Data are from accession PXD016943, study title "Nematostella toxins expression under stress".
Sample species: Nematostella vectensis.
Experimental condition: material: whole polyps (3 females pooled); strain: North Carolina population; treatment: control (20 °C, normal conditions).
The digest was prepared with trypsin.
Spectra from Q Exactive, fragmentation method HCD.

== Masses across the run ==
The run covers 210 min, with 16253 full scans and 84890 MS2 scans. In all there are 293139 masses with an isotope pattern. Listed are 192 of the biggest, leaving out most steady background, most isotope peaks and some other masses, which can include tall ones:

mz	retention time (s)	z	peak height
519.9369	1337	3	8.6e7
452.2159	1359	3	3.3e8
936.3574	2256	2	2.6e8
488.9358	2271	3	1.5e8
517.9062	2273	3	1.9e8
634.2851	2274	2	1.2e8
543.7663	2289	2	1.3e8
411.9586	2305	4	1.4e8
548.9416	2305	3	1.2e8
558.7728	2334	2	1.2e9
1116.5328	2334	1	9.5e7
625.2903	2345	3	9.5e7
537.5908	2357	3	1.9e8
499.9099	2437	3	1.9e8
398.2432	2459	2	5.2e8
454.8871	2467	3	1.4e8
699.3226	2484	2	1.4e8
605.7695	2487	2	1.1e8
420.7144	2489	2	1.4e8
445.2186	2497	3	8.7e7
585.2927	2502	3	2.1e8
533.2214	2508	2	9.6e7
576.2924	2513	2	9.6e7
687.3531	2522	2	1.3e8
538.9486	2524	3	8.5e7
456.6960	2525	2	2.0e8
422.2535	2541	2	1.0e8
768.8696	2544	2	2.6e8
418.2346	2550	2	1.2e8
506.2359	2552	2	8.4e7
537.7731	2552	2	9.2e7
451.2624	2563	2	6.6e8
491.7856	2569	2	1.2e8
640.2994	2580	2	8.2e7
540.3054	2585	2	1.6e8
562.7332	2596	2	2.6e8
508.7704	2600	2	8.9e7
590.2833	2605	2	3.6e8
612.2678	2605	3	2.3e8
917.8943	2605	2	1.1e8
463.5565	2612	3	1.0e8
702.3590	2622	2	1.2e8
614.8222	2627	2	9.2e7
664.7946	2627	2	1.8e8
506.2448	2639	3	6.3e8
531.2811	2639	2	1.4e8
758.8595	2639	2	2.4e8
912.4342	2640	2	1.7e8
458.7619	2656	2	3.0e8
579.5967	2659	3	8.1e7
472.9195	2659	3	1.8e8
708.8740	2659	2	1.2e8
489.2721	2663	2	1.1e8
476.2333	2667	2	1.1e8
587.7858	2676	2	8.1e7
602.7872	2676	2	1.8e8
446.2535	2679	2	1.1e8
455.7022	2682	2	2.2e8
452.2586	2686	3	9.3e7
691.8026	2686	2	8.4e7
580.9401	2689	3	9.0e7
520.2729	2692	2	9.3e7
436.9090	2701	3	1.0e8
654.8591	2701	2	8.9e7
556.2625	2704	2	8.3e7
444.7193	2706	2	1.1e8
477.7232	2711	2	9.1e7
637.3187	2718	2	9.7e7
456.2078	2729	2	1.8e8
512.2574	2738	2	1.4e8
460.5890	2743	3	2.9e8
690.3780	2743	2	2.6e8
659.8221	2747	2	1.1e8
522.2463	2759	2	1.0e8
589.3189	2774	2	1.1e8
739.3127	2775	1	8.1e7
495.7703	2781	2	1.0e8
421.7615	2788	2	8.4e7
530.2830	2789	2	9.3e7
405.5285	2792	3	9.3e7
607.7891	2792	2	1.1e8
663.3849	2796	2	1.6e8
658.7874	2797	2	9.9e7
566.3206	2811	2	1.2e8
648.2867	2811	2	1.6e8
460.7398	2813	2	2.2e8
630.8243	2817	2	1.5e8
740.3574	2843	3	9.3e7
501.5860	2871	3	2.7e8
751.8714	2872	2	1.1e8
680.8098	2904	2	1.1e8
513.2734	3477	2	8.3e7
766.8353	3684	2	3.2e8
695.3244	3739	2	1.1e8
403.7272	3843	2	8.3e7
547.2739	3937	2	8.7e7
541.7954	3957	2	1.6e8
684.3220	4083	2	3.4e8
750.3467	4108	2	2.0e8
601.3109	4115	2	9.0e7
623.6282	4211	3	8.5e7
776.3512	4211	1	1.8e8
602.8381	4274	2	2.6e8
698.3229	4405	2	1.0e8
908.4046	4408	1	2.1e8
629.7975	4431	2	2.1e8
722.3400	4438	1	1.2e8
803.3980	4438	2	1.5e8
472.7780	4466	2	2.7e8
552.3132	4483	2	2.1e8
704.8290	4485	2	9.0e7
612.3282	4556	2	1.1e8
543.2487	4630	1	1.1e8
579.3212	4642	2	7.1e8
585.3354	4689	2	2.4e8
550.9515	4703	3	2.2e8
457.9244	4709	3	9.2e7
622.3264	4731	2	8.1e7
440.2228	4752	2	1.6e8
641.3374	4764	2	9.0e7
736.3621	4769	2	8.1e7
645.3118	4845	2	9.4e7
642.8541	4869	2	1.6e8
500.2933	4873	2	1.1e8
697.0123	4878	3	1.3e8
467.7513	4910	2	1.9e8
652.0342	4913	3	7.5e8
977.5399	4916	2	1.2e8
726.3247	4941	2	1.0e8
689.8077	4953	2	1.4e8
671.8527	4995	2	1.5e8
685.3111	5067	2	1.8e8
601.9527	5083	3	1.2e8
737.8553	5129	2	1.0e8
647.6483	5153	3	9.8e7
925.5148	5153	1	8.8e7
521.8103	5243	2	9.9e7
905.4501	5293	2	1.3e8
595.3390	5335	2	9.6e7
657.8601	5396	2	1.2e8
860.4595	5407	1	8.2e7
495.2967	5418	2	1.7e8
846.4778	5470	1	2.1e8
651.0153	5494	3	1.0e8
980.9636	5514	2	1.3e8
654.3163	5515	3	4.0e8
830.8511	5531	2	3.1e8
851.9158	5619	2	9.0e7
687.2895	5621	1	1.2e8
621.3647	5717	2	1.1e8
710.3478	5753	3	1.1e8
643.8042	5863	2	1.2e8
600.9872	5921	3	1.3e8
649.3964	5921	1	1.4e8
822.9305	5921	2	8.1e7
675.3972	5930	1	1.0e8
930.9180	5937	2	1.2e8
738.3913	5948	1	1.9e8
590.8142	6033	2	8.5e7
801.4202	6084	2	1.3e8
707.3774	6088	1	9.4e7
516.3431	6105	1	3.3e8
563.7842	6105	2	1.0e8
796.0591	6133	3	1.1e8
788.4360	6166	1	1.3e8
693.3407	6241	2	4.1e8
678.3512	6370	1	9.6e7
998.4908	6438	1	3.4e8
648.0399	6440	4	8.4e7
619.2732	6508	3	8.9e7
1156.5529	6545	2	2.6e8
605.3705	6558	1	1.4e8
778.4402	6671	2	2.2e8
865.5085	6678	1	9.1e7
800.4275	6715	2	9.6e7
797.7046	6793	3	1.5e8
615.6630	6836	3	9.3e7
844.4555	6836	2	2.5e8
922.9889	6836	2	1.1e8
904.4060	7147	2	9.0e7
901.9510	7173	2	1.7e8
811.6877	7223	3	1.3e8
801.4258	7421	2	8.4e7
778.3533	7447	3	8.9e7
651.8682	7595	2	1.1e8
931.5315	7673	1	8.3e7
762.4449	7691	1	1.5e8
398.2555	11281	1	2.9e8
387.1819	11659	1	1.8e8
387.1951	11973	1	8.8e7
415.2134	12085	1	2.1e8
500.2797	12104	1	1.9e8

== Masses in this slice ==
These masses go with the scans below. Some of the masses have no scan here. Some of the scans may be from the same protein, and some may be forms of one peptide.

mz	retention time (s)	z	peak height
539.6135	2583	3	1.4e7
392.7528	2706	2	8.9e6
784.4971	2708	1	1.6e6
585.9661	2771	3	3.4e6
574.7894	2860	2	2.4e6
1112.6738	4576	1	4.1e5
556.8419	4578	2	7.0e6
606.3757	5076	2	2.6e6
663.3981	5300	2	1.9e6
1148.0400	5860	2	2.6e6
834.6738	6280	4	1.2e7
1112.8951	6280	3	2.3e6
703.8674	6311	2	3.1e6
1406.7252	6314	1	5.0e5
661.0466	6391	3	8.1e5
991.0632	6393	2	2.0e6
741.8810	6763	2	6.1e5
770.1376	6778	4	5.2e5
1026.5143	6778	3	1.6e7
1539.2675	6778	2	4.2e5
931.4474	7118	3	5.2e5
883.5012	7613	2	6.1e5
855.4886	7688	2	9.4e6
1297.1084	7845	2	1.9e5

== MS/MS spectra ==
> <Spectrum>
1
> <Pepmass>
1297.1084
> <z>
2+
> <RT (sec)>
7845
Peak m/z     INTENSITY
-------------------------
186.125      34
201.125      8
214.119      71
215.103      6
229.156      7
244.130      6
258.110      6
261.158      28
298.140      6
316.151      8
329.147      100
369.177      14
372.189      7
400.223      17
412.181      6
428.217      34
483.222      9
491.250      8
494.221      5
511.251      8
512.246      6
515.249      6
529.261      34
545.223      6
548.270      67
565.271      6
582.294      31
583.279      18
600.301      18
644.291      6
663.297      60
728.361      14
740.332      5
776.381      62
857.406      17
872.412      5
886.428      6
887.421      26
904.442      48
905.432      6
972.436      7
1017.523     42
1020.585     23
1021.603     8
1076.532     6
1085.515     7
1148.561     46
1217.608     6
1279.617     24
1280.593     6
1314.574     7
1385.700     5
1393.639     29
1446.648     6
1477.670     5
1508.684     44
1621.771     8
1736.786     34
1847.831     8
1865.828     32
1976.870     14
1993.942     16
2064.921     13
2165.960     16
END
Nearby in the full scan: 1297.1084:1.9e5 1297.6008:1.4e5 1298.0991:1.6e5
Interpreted peaks:
329.15,b3
214.12,b2
548.27,y5
776.38,y7
663.30,y6
904.44,y8
1148.56,y10
1508.68,y13
1017.52,y9
529.26,b5
1736.79,y15
428.22,b4
186.13,a2
1865.83,y16
582.29,b6-H2O
1393.64,y12
261.16,y2
887.42,y8-NH3
1279.62,y11
583.28,b6-NH3
600.30,b6
857.41,b8
400.22,a4
2165.96,y19
1976.87,y17-NH3
728.36,b7
2064.92,y18
1621.77,y14
316.15,int. DVT
1847.83,y16-H2O
201.13,int. VT
511.25,b5-H2O
491.25,y4
972.44,b9
1085.52,b10
372.19,y3-H2O
1314.57,b12
215.10,int. VD
258.11,int. QE
886.43,y8-H2O
298.14,int. DVT-H2O
244.13,y2-NH3
Leading candidate: NVDVTAQEDIDNMMLQLDGTENK
Probability correct: 0.90
Source protein: Enolase (NEMVEDRAFT_v1g229475, A7S5Z0)

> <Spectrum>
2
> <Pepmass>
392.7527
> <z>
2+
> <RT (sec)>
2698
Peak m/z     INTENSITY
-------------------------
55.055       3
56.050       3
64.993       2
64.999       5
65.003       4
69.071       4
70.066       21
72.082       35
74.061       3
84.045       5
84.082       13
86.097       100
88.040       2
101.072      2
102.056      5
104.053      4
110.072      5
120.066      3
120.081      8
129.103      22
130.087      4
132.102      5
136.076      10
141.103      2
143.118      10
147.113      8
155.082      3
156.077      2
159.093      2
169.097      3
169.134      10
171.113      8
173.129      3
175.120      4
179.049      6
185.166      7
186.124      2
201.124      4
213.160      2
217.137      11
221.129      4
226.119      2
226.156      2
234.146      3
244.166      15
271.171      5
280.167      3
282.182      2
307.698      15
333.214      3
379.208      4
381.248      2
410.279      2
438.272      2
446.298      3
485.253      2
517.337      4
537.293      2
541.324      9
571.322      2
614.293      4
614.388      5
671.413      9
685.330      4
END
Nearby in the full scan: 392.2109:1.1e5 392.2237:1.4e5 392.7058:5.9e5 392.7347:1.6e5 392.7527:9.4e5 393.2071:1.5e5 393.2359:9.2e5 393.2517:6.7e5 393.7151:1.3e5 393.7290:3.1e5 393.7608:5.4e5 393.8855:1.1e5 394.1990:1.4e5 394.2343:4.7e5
Interpreted peaks:
86.10,immonium L/I
72.08,immonium V
129.10,y1-H2O
70.07,immonium P
307.70,y6++
84.08,immonium K-NH3
143.12,a2
671.41,y7
147.11,y1
171.11,b2
185.17,int. LV-CO
614.39,y6
130.09,y1-NH3
517.34,y5
234.15,y2
446.30,y4
333.21,y3
155.08,int. GP
169.10,int. PA
141.10,int. PA-CO
282.18,int. PAL
213.16,int. LV
226.12,int. GPA
381.25,int. PALV
Leading candidate: IGPALVSK
Probability correct: 0.99
Source protein: Enolase (NEMVEDRAFT_v1g229475, A7S5Z0)

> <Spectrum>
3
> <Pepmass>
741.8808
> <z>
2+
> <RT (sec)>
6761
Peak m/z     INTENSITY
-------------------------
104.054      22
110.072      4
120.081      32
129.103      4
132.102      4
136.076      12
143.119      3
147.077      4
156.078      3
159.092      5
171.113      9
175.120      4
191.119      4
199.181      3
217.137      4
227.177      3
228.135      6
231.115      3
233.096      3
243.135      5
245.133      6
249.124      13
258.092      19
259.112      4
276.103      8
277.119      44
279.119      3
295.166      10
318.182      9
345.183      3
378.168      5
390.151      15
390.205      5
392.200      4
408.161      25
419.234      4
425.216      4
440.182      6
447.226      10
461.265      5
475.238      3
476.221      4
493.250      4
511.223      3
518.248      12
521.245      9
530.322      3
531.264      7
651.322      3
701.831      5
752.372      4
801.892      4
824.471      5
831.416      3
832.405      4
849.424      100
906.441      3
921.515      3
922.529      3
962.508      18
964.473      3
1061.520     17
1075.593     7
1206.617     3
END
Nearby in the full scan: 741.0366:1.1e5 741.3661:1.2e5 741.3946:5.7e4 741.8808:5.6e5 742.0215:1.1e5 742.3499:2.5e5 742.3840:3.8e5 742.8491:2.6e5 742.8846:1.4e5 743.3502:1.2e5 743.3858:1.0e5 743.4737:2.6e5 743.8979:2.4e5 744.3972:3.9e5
Interpreted peaks:
849.42,y8
277.12,b2
120.08,immonium F
408.16,b3
104.05,immonium M
962.51,y9
390.15,b3-H2O
249.12,a2
521.25,b4
1075.59,y10
245.13,int. ML
832.41,y8-NH3
175.12,y1
493.25,a4
392.20,int. FML
752.37,y7
217.14,int. ML-CO
259.11,b2-H2O
425.22,y8++
651.32,y6
227.18,int. LL
199.18,int. LL-CO
831.42,y8-H2O
279.12,int. FM
Leading candidate: EFMLLPTGASNFR
Probability correct: 0.99
Source protein: Enolase (NEMVEDRAFT_v1g229475, A7S5Z0)

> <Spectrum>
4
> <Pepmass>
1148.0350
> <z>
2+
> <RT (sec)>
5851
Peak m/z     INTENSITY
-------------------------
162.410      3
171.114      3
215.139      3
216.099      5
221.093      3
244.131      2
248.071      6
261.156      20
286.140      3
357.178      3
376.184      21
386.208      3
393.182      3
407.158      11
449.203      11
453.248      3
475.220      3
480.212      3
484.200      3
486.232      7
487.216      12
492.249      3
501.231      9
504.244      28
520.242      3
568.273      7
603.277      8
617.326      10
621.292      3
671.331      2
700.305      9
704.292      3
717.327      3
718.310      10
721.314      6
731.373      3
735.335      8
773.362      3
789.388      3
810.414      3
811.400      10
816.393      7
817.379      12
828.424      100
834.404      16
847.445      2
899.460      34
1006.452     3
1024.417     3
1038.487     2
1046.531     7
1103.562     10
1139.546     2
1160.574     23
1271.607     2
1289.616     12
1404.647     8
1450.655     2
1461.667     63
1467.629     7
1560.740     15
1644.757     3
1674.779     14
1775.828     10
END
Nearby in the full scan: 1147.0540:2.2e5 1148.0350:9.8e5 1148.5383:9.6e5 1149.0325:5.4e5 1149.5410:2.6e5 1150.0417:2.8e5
Interpreted peaks:
828.42,y7
1461.67,y14
899.46,y8
504.24,y4
1160.57,y11
376.18,y3
261.16,y2
834.40,b8
1560.74,y15
1674.78,y16
487.22,y4-NH3
1289.62,y12
817.38,b8-NH3
449.20,b4
811.40,y7-NH3
617.33,y5
718.31,b7-NH3
1103.56,y10
1775.83,y17
1404.65,y13
603.28,b6-H2O
735.34,b7
816.39,b8-H2O
568.27,int. PNIQD
486.23,y4-H2O
1046.53,y9
216.10,int. TN
171.11,int. GI
810.41,y7-H2O
520.24,b5
357.18,int. IQD
717.33,b7-H2O
453.25,int. PNIQ
286.14,int. GID
1006.45,b10
731.37,y6
621.29,b6
492.25,a5
386.21,int. ATNV
221.09,b2
244.13,y2-NH3
1271.61,y12-H2O
Leading candidate: YGIDATNVGDEGGFAPNIQDNK
Probability correct: 0.99
Source protein: Enolase (NEMVEDRAFT_v1g229475, A7S5Z0)

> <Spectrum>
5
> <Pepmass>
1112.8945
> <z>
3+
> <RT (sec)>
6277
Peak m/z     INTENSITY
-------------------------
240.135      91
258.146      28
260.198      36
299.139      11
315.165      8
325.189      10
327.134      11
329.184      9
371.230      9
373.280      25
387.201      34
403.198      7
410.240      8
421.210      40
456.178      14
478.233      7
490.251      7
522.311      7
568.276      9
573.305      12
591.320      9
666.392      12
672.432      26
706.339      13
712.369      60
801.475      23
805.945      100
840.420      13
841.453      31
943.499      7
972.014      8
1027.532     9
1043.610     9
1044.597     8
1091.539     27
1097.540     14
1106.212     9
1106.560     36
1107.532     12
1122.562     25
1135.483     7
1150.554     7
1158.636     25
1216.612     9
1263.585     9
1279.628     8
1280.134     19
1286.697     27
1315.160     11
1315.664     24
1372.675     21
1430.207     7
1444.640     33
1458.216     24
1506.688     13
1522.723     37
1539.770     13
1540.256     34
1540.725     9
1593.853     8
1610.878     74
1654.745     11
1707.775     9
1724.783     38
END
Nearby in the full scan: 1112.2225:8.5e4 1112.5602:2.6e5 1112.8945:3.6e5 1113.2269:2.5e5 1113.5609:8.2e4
Interpreted peaks:
805.95,y14++
240.14,b2-H2O
1610.88,y14
421.21,b3
1724.78,b17
260.20,y2
1106.56,precursor-NH3+++
841.45,y15++
258.15,b2
1286.70,y11
1091.54,b10
672.43,y6
1158.64,y10
373.28,y3
1122.56,y21++
1315.66,y25++ 13C
801.48,y7
1372.68,y26++
1280.13,y24++ 13C
706.34,b6
1506.69,b15
573.31,b5-H2O
1315.16,y25++
325.19,int. PNI
1707.78,b17-NH3
1027.53,y19-H2O++
1043.61,y9
568.28,int. PNIQD
591.32,b5
1106.21,precursor-H2O+++
1263.59,b12
1593.85,y14-NH3
1279.63,y24++
972.01,y18++
315.17,int. TNV
522.31,y9++
943.50,y17++
403.20,b3-H2O
478.23,b4
Leading candidate: EKYGIDATNVGDEGGFAPNIQDNKEGLELLK selected as M+2
Probability correct: 0.99
Source protein: Enolase (NEMVEDRAFT_v1g229475, A7S5Z0)

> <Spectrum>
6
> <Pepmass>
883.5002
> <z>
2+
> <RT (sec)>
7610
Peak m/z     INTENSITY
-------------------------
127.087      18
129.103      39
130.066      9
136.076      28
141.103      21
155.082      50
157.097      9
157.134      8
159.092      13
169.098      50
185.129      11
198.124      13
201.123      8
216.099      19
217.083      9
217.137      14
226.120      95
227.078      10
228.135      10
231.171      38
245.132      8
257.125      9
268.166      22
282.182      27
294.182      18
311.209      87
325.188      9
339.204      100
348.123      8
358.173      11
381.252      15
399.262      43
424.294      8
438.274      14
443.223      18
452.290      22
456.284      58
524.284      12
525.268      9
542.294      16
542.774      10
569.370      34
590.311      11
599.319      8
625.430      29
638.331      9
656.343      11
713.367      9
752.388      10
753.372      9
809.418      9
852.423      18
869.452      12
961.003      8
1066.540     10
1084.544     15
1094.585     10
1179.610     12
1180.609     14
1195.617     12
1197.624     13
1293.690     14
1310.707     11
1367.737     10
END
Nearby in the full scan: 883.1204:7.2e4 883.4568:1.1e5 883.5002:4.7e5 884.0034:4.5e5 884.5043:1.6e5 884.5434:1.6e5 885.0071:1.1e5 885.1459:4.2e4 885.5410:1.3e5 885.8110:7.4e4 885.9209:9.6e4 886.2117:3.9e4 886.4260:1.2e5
Interpreted peaks:
339.20,int. IGPA
226.12,b3-H2O
456.28,y5
155.08,int. GP
169.10,int. PA
399.26,y4
129.10,a2
231.17,y2
569.37,y6
282.18,int. PAL
268.17,int. IGP
141.10,int. PA-CO
216.10,int. SQ
127.09,int. GP-CO
443.22,b5
852.42,b9-NH3
542.29,b6
1084.54,b11
381.25,y4-H2O
1293.69,b13-NH3
1180.61,b12-NH3
1197.62,b12
1179.61,b12-H2O
869.45,b9
524.28,b6-H2O
1310.71,b13
185.13,int. AL
656.34,b7
1367.74,b14
1066.54,b11-H2O
157.10,b2
638.33,b7-H2O
525.27,b6-NH3
157.13,int. AL-CO
Leading candidate: GVSQAVNNVNTIIGPALV
Probability correct: 0.99
Source protein: Enolase (NEMVEDRAFT_v1g229475, A7S5Z0)

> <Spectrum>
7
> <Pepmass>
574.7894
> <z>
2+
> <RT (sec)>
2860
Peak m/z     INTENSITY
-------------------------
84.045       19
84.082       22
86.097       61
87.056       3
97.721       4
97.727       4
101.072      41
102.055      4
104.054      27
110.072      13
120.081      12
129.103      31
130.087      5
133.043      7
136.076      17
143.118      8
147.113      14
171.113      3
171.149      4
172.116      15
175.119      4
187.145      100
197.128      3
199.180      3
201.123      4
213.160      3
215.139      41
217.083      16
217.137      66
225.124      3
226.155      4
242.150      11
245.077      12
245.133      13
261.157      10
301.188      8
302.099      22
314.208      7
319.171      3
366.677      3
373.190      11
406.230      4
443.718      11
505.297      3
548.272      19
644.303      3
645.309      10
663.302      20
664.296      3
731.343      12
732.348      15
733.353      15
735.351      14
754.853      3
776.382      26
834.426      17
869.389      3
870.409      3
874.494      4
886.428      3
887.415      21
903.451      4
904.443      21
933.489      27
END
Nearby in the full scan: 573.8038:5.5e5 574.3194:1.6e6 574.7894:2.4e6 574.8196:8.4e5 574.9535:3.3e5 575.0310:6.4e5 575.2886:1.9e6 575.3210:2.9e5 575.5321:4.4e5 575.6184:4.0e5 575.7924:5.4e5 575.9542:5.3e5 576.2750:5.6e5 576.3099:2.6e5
Against scan 1, this peptide measures about 1444.64 Da lighter. The peaks in common include scan 1's y2, y5, y6, y7 and y8.
Interpreted peaks:
217.14,a2
86.10,immonium L/I
101.07,immonium Q
129.10,y1-H2O
104.05,immonium M
776.38,y7
84.08,immonium K-NH3
904.44,y8
887.42,y8-NH3
663.30,y6
548.27,y5
84.05,immonium E-H2O
147.11,y1
245.13,b2
443.72,y8-H2O++
373.19,b3
261.16,y2
130.09,y1-NH3
102.06,immonium E
87.06,immonium N
870.41,b8-H2O
886.43,y8-H2O
Leading candidate: MLQLDGTENK
Probability correct: 0.99
Source protein: Enolase (NEMVEDRAFT_v1g229475, A7S5Z0)

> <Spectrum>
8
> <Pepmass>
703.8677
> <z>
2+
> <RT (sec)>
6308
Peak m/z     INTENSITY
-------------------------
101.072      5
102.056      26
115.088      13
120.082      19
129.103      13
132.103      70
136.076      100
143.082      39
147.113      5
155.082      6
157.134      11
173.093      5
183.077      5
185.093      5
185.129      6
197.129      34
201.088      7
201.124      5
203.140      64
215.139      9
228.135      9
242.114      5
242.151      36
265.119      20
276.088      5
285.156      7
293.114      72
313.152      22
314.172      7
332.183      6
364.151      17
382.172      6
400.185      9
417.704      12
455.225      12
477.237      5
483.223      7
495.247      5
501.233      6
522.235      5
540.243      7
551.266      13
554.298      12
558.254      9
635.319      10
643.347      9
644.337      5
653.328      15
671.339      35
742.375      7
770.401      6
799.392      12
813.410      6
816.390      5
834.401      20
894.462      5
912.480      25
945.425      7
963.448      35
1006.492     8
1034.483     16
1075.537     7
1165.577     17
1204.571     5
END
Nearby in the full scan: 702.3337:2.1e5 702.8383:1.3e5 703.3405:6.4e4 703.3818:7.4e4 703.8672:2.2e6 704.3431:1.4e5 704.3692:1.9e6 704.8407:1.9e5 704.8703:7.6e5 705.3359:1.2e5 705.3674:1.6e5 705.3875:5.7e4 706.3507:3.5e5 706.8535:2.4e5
Interpreted peaks:
136.08,immonium Y
293.11,int. YE
132.10,y1
203.14,y2
143.08,b2
242.15,b3
197.13,int. VP
102.06,immonium E
912.48,b11
313.15,int. PSGA
265.12,int. YE-CO
364.15,int. YEA
1165.58,y12
115.09,a2
554.30,b7
799.39,b10
400.19,int. PSGAS
742.38,b9
314.17,y3-H2O
1075.54,b12
201.09,int. EA
501.23,int. PSGAST
185.13,y2-H2O
332.18,y3
894.46,b11-H2O
183.08,int. EA-H2O
495.25,y4
185.09,int. PS
242.11,int. PSG
477.24,y4-H2O
173.09,int. EA-CO
Leading candidate: AAVPSGASTGIYEAL
Probability correct: 0.99
Source protein: Enolase (NEMVEDRAFT_v1g229475, A7S5Z0)

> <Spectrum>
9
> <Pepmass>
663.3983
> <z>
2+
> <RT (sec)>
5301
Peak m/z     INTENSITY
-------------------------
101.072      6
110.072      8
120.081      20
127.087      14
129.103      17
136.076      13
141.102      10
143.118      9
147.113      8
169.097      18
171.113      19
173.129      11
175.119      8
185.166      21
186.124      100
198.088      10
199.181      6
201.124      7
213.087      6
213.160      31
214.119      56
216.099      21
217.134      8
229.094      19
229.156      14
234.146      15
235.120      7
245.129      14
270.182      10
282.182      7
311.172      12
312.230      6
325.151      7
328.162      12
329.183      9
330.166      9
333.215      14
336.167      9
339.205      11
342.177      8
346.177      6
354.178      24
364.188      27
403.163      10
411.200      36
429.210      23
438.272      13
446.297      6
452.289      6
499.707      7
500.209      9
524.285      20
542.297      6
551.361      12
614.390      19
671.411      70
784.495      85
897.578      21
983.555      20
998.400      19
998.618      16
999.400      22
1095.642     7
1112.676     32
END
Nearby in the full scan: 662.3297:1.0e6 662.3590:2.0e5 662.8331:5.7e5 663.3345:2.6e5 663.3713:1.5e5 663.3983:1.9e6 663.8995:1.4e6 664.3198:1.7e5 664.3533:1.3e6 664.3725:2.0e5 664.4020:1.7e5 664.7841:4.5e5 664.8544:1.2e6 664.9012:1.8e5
Relative to scan 2, the neutral mass is about 541.29 Da heavier. Shared peaks include that scan's y1, y2, y3, y4, y6 and y7.
Interpreted peaks:
186.12,a2
784.50,y8
671.41,y7
214.12,b2
411.20,b4-H2O
1112.68,y11
213.16,int. LV
429.21,b4
185.17,int. LV-CO
897.58,y9
216.10,int. NT
524.29,b5-H2O
614.39,y6
171.11,int. IG
169.10,int. PA
129.10,y1-H2O
998.62,y10
234.15,y2
333.22,y3
328.16,b3
311.17,int. NTI-H2O
339.21,int. IGPA
141.10,int. PA-CO
198.09,int. NT-H2O
329.18,int. NTI
143.12,int. IG-CO
147.11,y1
1095.64,y11-NH3
282.18,int. PAL
542.30,b5
446.30,y4
Leading candidate: NVNTIIGPALVSK
Probability correct: 0.99
Source protein: Enolase (NEMVEDRAFT_v1g229475, A7S5Z0)

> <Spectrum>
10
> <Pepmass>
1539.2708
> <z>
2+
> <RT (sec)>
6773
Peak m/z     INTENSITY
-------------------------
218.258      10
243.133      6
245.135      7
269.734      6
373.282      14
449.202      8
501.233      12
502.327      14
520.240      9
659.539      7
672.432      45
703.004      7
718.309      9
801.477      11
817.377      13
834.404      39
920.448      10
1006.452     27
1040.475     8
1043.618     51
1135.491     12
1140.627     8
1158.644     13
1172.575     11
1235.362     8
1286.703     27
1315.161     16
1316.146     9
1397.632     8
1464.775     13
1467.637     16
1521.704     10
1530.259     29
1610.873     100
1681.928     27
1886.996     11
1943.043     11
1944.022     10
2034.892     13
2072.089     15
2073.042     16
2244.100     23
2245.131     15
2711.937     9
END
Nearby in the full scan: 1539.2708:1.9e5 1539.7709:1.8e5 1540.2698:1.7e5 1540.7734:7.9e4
Against scan 4, the neutral mass is about 782.47 Da heavier. Recurring here: that scan's b4, b5, b8 and b10. Shifted by that mass: scan 4's y2 to 1043.62 (y9 here), y3 to 1158.64 (y10 here), y4 to 1286.70 (y11 here), y7 to 1610.87 (y14 here), y8 to 1681.93 (y15 here).
Interpreted peaks:
1610.87,y14
1043.62,y9
672.43,y6
834.40,b8
1530.26,precursor-H2O++
1681.93,y15
1006.45,b10
1286.70,y11
2244.10,y21
1467.64,b15
1315.16,y25++
2072.09,y19
373.28,y3
502.33,y4
2034.89,b20
1158.64,y10
817.38,b8-NH3
1135.49,b11
801.48,y7
1943.04,y18
520.24,b5
718.31,b7-NH3
1140.63,y10-H2O
449.20,b4
243.13,int. LE
Leading candidate: YGIDATNVGDEGGFAPNIQDNKEGLELLK
Probability correct: 0.99
Source protein: Enolase (NEMVEDRAFT_v1g229475, A7S5Z0)

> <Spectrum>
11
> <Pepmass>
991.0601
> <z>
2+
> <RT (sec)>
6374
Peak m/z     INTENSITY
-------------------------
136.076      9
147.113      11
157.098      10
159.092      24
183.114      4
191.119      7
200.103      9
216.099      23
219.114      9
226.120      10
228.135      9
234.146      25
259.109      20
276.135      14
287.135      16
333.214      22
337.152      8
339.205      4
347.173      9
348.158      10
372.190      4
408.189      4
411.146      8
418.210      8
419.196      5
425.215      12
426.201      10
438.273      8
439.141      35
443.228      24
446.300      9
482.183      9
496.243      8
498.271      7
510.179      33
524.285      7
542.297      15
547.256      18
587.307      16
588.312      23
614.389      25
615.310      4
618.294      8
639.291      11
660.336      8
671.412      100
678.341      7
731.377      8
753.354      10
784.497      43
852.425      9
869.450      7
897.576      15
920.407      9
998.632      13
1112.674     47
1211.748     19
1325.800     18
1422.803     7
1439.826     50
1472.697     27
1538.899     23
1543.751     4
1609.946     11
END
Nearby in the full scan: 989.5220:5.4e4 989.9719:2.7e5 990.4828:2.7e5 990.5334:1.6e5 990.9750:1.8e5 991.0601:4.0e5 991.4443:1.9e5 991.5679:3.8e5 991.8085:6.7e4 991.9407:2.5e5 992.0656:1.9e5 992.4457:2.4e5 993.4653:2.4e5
Against scan 6, the neutral mass is about 215.12 Da heavier. Recurring here: that scan's b2, b5, b6 and b9. Moved by the same mass: that scan's y2 to 446.30 (y4 here), y4 to 614.39 (y6 here), y5 to 671.41 (y7 here), y6 to 784.50 (y8 here).
Interpreted peaks:
671.41,y7
1439.83,y14
1112.67,y11
784.50,y8
614.39,y6
234.15,y2
443.23,b5
1538.90,y15
216.10,int. SQ
333.21,y3
1211.75,y12
1325.80,y13
287.14,int. SQA
542.30,b6
897.58,y9
998.63,y10
425.22,b5-H2O
1609.95,y16
147.11,y1
157.10,b2
226.12,b3-H2O
426.20,b5-NH3
753.35,b8-NH3
446.30,y4
200.10,int. QA
852.43,b9-NH3
869.45,b9
524.29,b6-H2O
1422.80,y14-NH3
339.21,int. IGPA
372.19,b4
Leading candidate: GVSQAVNNVNTIIGPALVSK
Probability correct: 0.99
Source protein: Enolase (NEMVEDRAFT_v1g229475, A7S5Z0)

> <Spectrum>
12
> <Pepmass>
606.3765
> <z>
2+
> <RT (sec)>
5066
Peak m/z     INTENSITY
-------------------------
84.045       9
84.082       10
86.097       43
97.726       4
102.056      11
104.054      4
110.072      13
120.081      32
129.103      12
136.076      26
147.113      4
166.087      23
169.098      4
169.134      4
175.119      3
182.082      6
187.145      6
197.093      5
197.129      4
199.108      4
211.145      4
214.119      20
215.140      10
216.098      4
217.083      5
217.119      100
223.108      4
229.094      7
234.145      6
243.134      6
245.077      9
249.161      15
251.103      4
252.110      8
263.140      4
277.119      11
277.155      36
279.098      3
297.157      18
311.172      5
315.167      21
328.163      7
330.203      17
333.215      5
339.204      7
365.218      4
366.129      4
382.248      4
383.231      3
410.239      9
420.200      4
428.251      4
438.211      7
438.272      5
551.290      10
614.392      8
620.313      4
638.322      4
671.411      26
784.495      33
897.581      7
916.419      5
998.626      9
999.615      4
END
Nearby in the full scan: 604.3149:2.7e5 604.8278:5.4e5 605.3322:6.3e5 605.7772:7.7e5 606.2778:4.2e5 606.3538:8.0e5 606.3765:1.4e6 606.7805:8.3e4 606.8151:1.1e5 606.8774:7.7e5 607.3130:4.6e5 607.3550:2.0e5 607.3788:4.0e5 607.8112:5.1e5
Compared with scan 9, the neutral mass is about 114.04 Da lighter. The peaks in common include that scan's y1, y2, y3, y6, y7, y8, y9 and y10. Shifted by that mass: scan 9's b3 to 214.12 (b2 here), b4 to 315.17 (b3 here), b5 to 428.25 (b4 here).
Interpreted peaks:
217.12,y2-NH3
86.10,immonium L/I
784.50,y8
671.41,y7
315.17,b3
214.12,b2
297.16,b3-H2O
129.10,y1-H2O
84.08,immonium K-NH3
215.14,int. TI
410.24,b4-H2O
998.63,y10
614.39,y6
897.58,y9
339.20,int. IGPA
187.15,int. TI-CO
234.15,y2
197.09,b2-NH3
333.22,y3
197.13,int. TI-H2O
169.10,int. PA
147.11,y1
428.25,b4
216.10,int. NT
Leading candidate: VNTIIGPALVSK
Probability correct: 0.99
Source protein: Enolase (NEMVEDRAFT_v1g229475, A7S5Z0)

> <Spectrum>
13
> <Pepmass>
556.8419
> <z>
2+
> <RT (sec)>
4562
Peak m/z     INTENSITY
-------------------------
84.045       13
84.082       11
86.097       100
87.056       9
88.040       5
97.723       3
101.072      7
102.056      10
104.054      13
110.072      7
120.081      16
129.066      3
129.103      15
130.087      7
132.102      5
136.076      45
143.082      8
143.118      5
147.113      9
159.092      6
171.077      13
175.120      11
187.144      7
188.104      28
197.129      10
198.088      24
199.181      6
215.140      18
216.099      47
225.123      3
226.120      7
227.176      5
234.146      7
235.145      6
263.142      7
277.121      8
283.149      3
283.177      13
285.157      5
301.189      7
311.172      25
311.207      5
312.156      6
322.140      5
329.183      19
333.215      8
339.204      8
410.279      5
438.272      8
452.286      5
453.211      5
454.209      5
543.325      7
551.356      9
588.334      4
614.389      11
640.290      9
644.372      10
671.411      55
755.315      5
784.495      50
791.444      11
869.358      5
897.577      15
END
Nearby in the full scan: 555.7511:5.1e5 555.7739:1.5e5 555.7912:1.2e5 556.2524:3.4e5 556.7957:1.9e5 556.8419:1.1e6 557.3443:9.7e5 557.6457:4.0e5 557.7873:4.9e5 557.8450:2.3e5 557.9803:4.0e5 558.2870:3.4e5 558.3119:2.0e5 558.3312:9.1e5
Relative to scan 12, this peptide measures about 99.07 Da lighter. The peaks in common include scan 12's y1, y2, y3, y6, y7, y8 and y9. Moved by the same mass: that scan's b3 to 216.10 (b2 here), b4 to 329.18 (b3 here).
Interpreted peaks:
86.10,immonium L/I
671.41,y7
784.50,y8
216.10,b2
188.10,a2
311.17,b3-H2O
198.09,b2-H2O
329.18,b3
215.14,int. TI
897.58,y9
129.10,y1-H2O
614.39,y6
84.08,immonium K-NH3
197.13,int. TI-H2O
147.11,y1
87.06,a1
333.22,y3
339.20,int. IGPA
130.09,y1-NH3
301.19,a3
226.12,int. GPA
187.14,int. TI-CO
234.15,y2
199.18,int. II-CO
312.16,b3-NH3
227.18,int. II
Leading candidate: NTIIGPALVSK
Probability correct: 0.99
Source protein: Enolase (NEMVEDRAFT_v1g229475, A7S5Z0)

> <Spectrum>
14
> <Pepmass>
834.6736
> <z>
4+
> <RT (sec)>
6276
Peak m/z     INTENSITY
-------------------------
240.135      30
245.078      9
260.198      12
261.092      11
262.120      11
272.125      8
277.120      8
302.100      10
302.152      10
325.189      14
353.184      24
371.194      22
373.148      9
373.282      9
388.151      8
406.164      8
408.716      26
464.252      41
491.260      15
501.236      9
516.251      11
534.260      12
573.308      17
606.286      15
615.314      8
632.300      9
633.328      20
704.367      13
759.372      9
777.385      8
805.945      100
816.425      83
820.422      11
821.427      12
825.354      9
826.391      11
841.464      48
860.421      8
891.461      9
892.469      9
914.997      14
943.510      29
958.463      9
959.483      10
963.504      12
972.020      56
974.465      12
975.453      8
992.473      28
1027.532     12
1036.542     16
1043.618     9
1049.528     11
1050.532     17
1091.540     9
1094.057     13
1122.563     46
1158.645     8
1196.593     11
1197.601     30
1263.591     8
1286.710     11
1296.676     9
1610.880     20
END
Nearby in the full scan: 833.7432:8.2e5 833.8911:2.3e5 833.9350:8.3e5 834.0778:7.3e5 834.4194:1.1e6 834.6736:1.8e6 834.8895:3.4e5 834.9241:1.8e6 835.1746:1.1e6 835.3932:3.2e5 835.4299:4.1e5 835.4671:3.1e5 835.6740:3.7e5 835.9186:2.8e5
Interpreted peaks:
805.95,y14++
972.02,y18++
841.46,y15++
1122.56,y21++
240.14,b2-H2O
943.51,y17++
992.47,b9
1610.88,y14
573.31,b5-H2O
1036.54,y19++
325.19,int. PNI
915.00,y16++
1094.06,y20++
974.47,b9-H2O
963.50,y18-NH3++
1027.53,y19-H2O++
260.20,y2
262.12,int. GGF
1286.71,y11
302.10,int. GDE
1043.62,y9
759.37,b7-H2O
245.08,int. DE
373.28,y3
632.30,b12++
1091.54,b10
1158.65,y10
975.45,b9-NH3
1263.59,b12
777.39,b7
272.13,int. VGD
860.42,b8-H2O
Leading candidate: EKYGIDATNVGDEGGFAPNIQDNKEGLELLK selected as M+1
Probability correct: 0.99
Source protein: Enolase (NEMVEDRAFT_v1g229475, A7S5Z0)

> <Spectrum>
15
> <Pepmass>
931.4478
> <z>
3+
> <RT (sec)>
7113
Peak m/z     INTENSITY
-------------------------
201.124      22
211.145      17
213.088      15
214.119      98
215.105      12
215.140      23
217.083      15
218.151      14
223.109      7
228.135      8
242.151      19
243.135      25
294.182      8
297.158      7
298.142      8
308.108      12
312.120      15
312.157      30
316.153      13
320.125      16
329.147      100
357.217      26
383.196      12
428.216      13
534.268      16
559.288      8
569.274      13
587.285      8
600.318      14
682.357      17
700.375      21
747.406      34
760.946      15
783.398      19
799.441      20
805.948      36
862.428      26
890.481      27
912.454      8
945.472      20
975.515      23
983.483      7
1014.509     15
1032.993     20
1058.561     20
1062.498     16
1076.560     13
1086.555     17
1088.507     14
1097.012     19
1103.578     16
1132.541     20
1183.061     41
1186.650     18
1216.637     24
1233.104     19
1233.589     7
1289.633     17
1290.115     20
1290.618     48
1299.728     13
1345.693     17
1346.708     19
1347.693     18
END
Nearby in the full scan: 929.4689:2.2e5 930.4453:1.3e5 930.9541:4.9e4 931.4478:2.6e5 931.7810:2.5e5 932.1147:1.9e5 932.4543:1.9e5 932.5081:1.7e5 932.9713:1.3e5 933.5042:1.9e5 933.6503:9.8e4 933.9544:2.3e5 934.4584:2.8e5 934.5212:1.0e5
Against scan 1, the neutral mass is about 199.12 Da heavier. Shared peaks include scan 1's b2, b3 and b4. Moved by the same mass: that scan's y5 to 747.41 (y7 here), y6 to 862.43 (y8 here), y7 to 975.52 (y9 here), y8 to 1103.58 (y10 here), y9 to 1216.64 (y11 here).
Interpreted peaks:
329.15,b3
214.12,b2
1290.62,y23++ 13C
1183.06,y21++
747.41,y7
862.43,y8
1216.64,y11
975.52,y9
201.12,y2-NH3
1132.54,y20++
1032.99,y18++
1290.12,y23++
242.15,int. LQ
1097.01,y19++
1347.69,y12
1086.56,y10-NH3
1103.58,y10
312.12,b3-NH3
218.15,y2
600.32,y11-NH3++
1088.51,y19-NH3++
428.22,b4
316.15,int. DVT
215.11,int. VD
298.14,int. DVT-H2O
Leading candidate: NVDVTAQEDIDNMMLQLDGTENKAK
Probability correct: 0.99
Source protein: Enolase (NEMVEDRAFT_v1g229475, A7S5Z0)

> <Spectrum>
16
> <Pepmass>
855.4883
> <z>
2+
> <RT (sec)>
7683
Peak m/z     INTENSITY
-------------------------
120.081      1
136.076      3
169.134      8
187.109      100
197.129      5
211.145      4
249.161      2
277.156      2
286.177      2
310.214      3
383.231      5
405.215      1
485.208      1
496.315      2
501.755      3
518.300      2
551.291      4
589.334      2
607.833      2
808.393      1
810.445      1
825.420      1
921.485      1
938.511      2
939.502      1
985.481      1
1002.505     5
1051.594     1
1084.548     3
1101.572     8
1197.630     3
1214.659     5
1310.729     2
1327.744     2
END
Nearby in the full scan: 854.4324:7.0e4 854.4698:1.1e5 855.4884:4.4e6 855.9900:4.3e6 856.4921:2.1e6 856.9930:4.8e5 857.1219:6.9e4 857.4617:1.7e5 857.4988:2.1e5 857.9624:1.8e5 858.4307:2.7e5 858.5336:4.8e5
Interpreted peaks:
187.11,y2
1101.57,b11
169.13,int. PV-CO
1214.66,b12
197.13,int. PV
383.23,y4
1002.51,b10
211.15,int. LP
1084.55,b11-NH3
1197.63,b12-NH3
310.21,int. LPV
136.08,immonium Y
1327.74,b13
496.32,y5
249.16,a2
518.30,b5
286.18,y3
277.16,b2
589.33,b6
985.48,b10-NH3
405.22,b4
Leading candidate: YIAGLAGNNQVILPVPA
Probability correct: 0.99
Source protein: Enolase (NEMVEDRAFT_v1g229475, A7S5Z0)

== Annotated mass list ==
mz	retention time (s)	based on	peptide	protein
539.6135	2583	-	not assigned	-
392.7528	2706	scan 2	IGPALVSK	Enolase (A7S5Z0)
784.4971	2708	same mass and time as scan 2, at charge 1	IGPALVSK	Enolase (A7S5Z0)
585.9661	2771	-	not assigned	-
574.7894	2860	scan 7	MLQLDGTENK	Enolase (A7S5Z0)
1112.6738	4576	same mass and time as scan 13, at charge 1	NTIIGPALVSK	Enolase (A7S5Z0)
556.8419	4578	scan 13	NTIIGPALVSK	Enolase (A7S5Z0)
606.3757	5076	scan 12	VNTIIGPALVSK	Enolase (A7S5Z0)
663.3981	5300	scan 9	NVNTIIGPALVSK	Enolase (A7S5Z0)
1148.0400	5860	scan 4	YGIDATNVGDEGGFAPNIQDNK	Enolase (A7S5Z0)
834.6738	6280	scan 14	EKYGIDATNVGDEGGFAPNIQDNKEGLELLK selected as M+1	Enolase (A7S5Z0)
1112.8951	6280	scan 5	EKYGIDATNVGDEGGFAPNIQDNKEGLELLK selected as M+2	Enolase (A7S5Z0)
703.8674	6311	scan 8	AAVPSGASTGIYEAL	Enolase (A7S5Z0)
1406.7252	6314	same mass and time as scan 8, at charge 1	AAVPSGASTGIYEAL	Enolase (A7S5Z0)
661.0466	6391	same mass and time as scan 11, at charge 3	GVSQAVNNVNTIIGPALVSK	Enolase (A7S5Z0)
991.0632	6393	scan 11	GVSQAVNNVNTIIGPALVSK	Enolase (A7S5Z0)
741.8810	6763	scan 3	EFMLLPTGASNFR	Enolase (A7S5Z0)
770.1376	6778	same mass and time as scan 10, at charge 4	YGIDATNVGDEGGFAPNIQDNKEGLELLK	Enolase (A7S5Z0)
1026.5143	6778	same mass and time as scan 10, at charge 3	YGIDATNVGDEGGFAPNIQDNKEGLELLK	Enolase (A7S5Z0)
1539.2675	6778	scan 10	YGIDATNVGDEGGFAPNIQDNKEGLELLK	Enolase (A7S5Z0)
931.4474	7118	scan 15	NVDVTAQEDIDNMMLQLDGTENKAK	Enolase (A7S5Z0)
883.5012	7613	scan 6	GVSQAVNNVNTIIGPALV	Enolase (A7S5Z0)
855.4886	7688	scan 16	YIAGLAGNNQVILPVPA	Enolase (A7S5Z0)
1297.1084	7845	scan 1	NVDVTAQEDIDNMMLQLDGTENK	Enolase (A7S5Z0)

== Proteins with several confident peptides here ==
- Scans 1, 2, 3, 4, 5, 6, 7, 8, 9, 10, 11, 12, 13, 14, 15 and 16: 15 peptides of Enolase (NEMVEDRAFT_v1g229475, A7S5Z0). These scans cover residues 33-47, 61-105, 133-149, 167-179 and 198-228 of its 434 residues.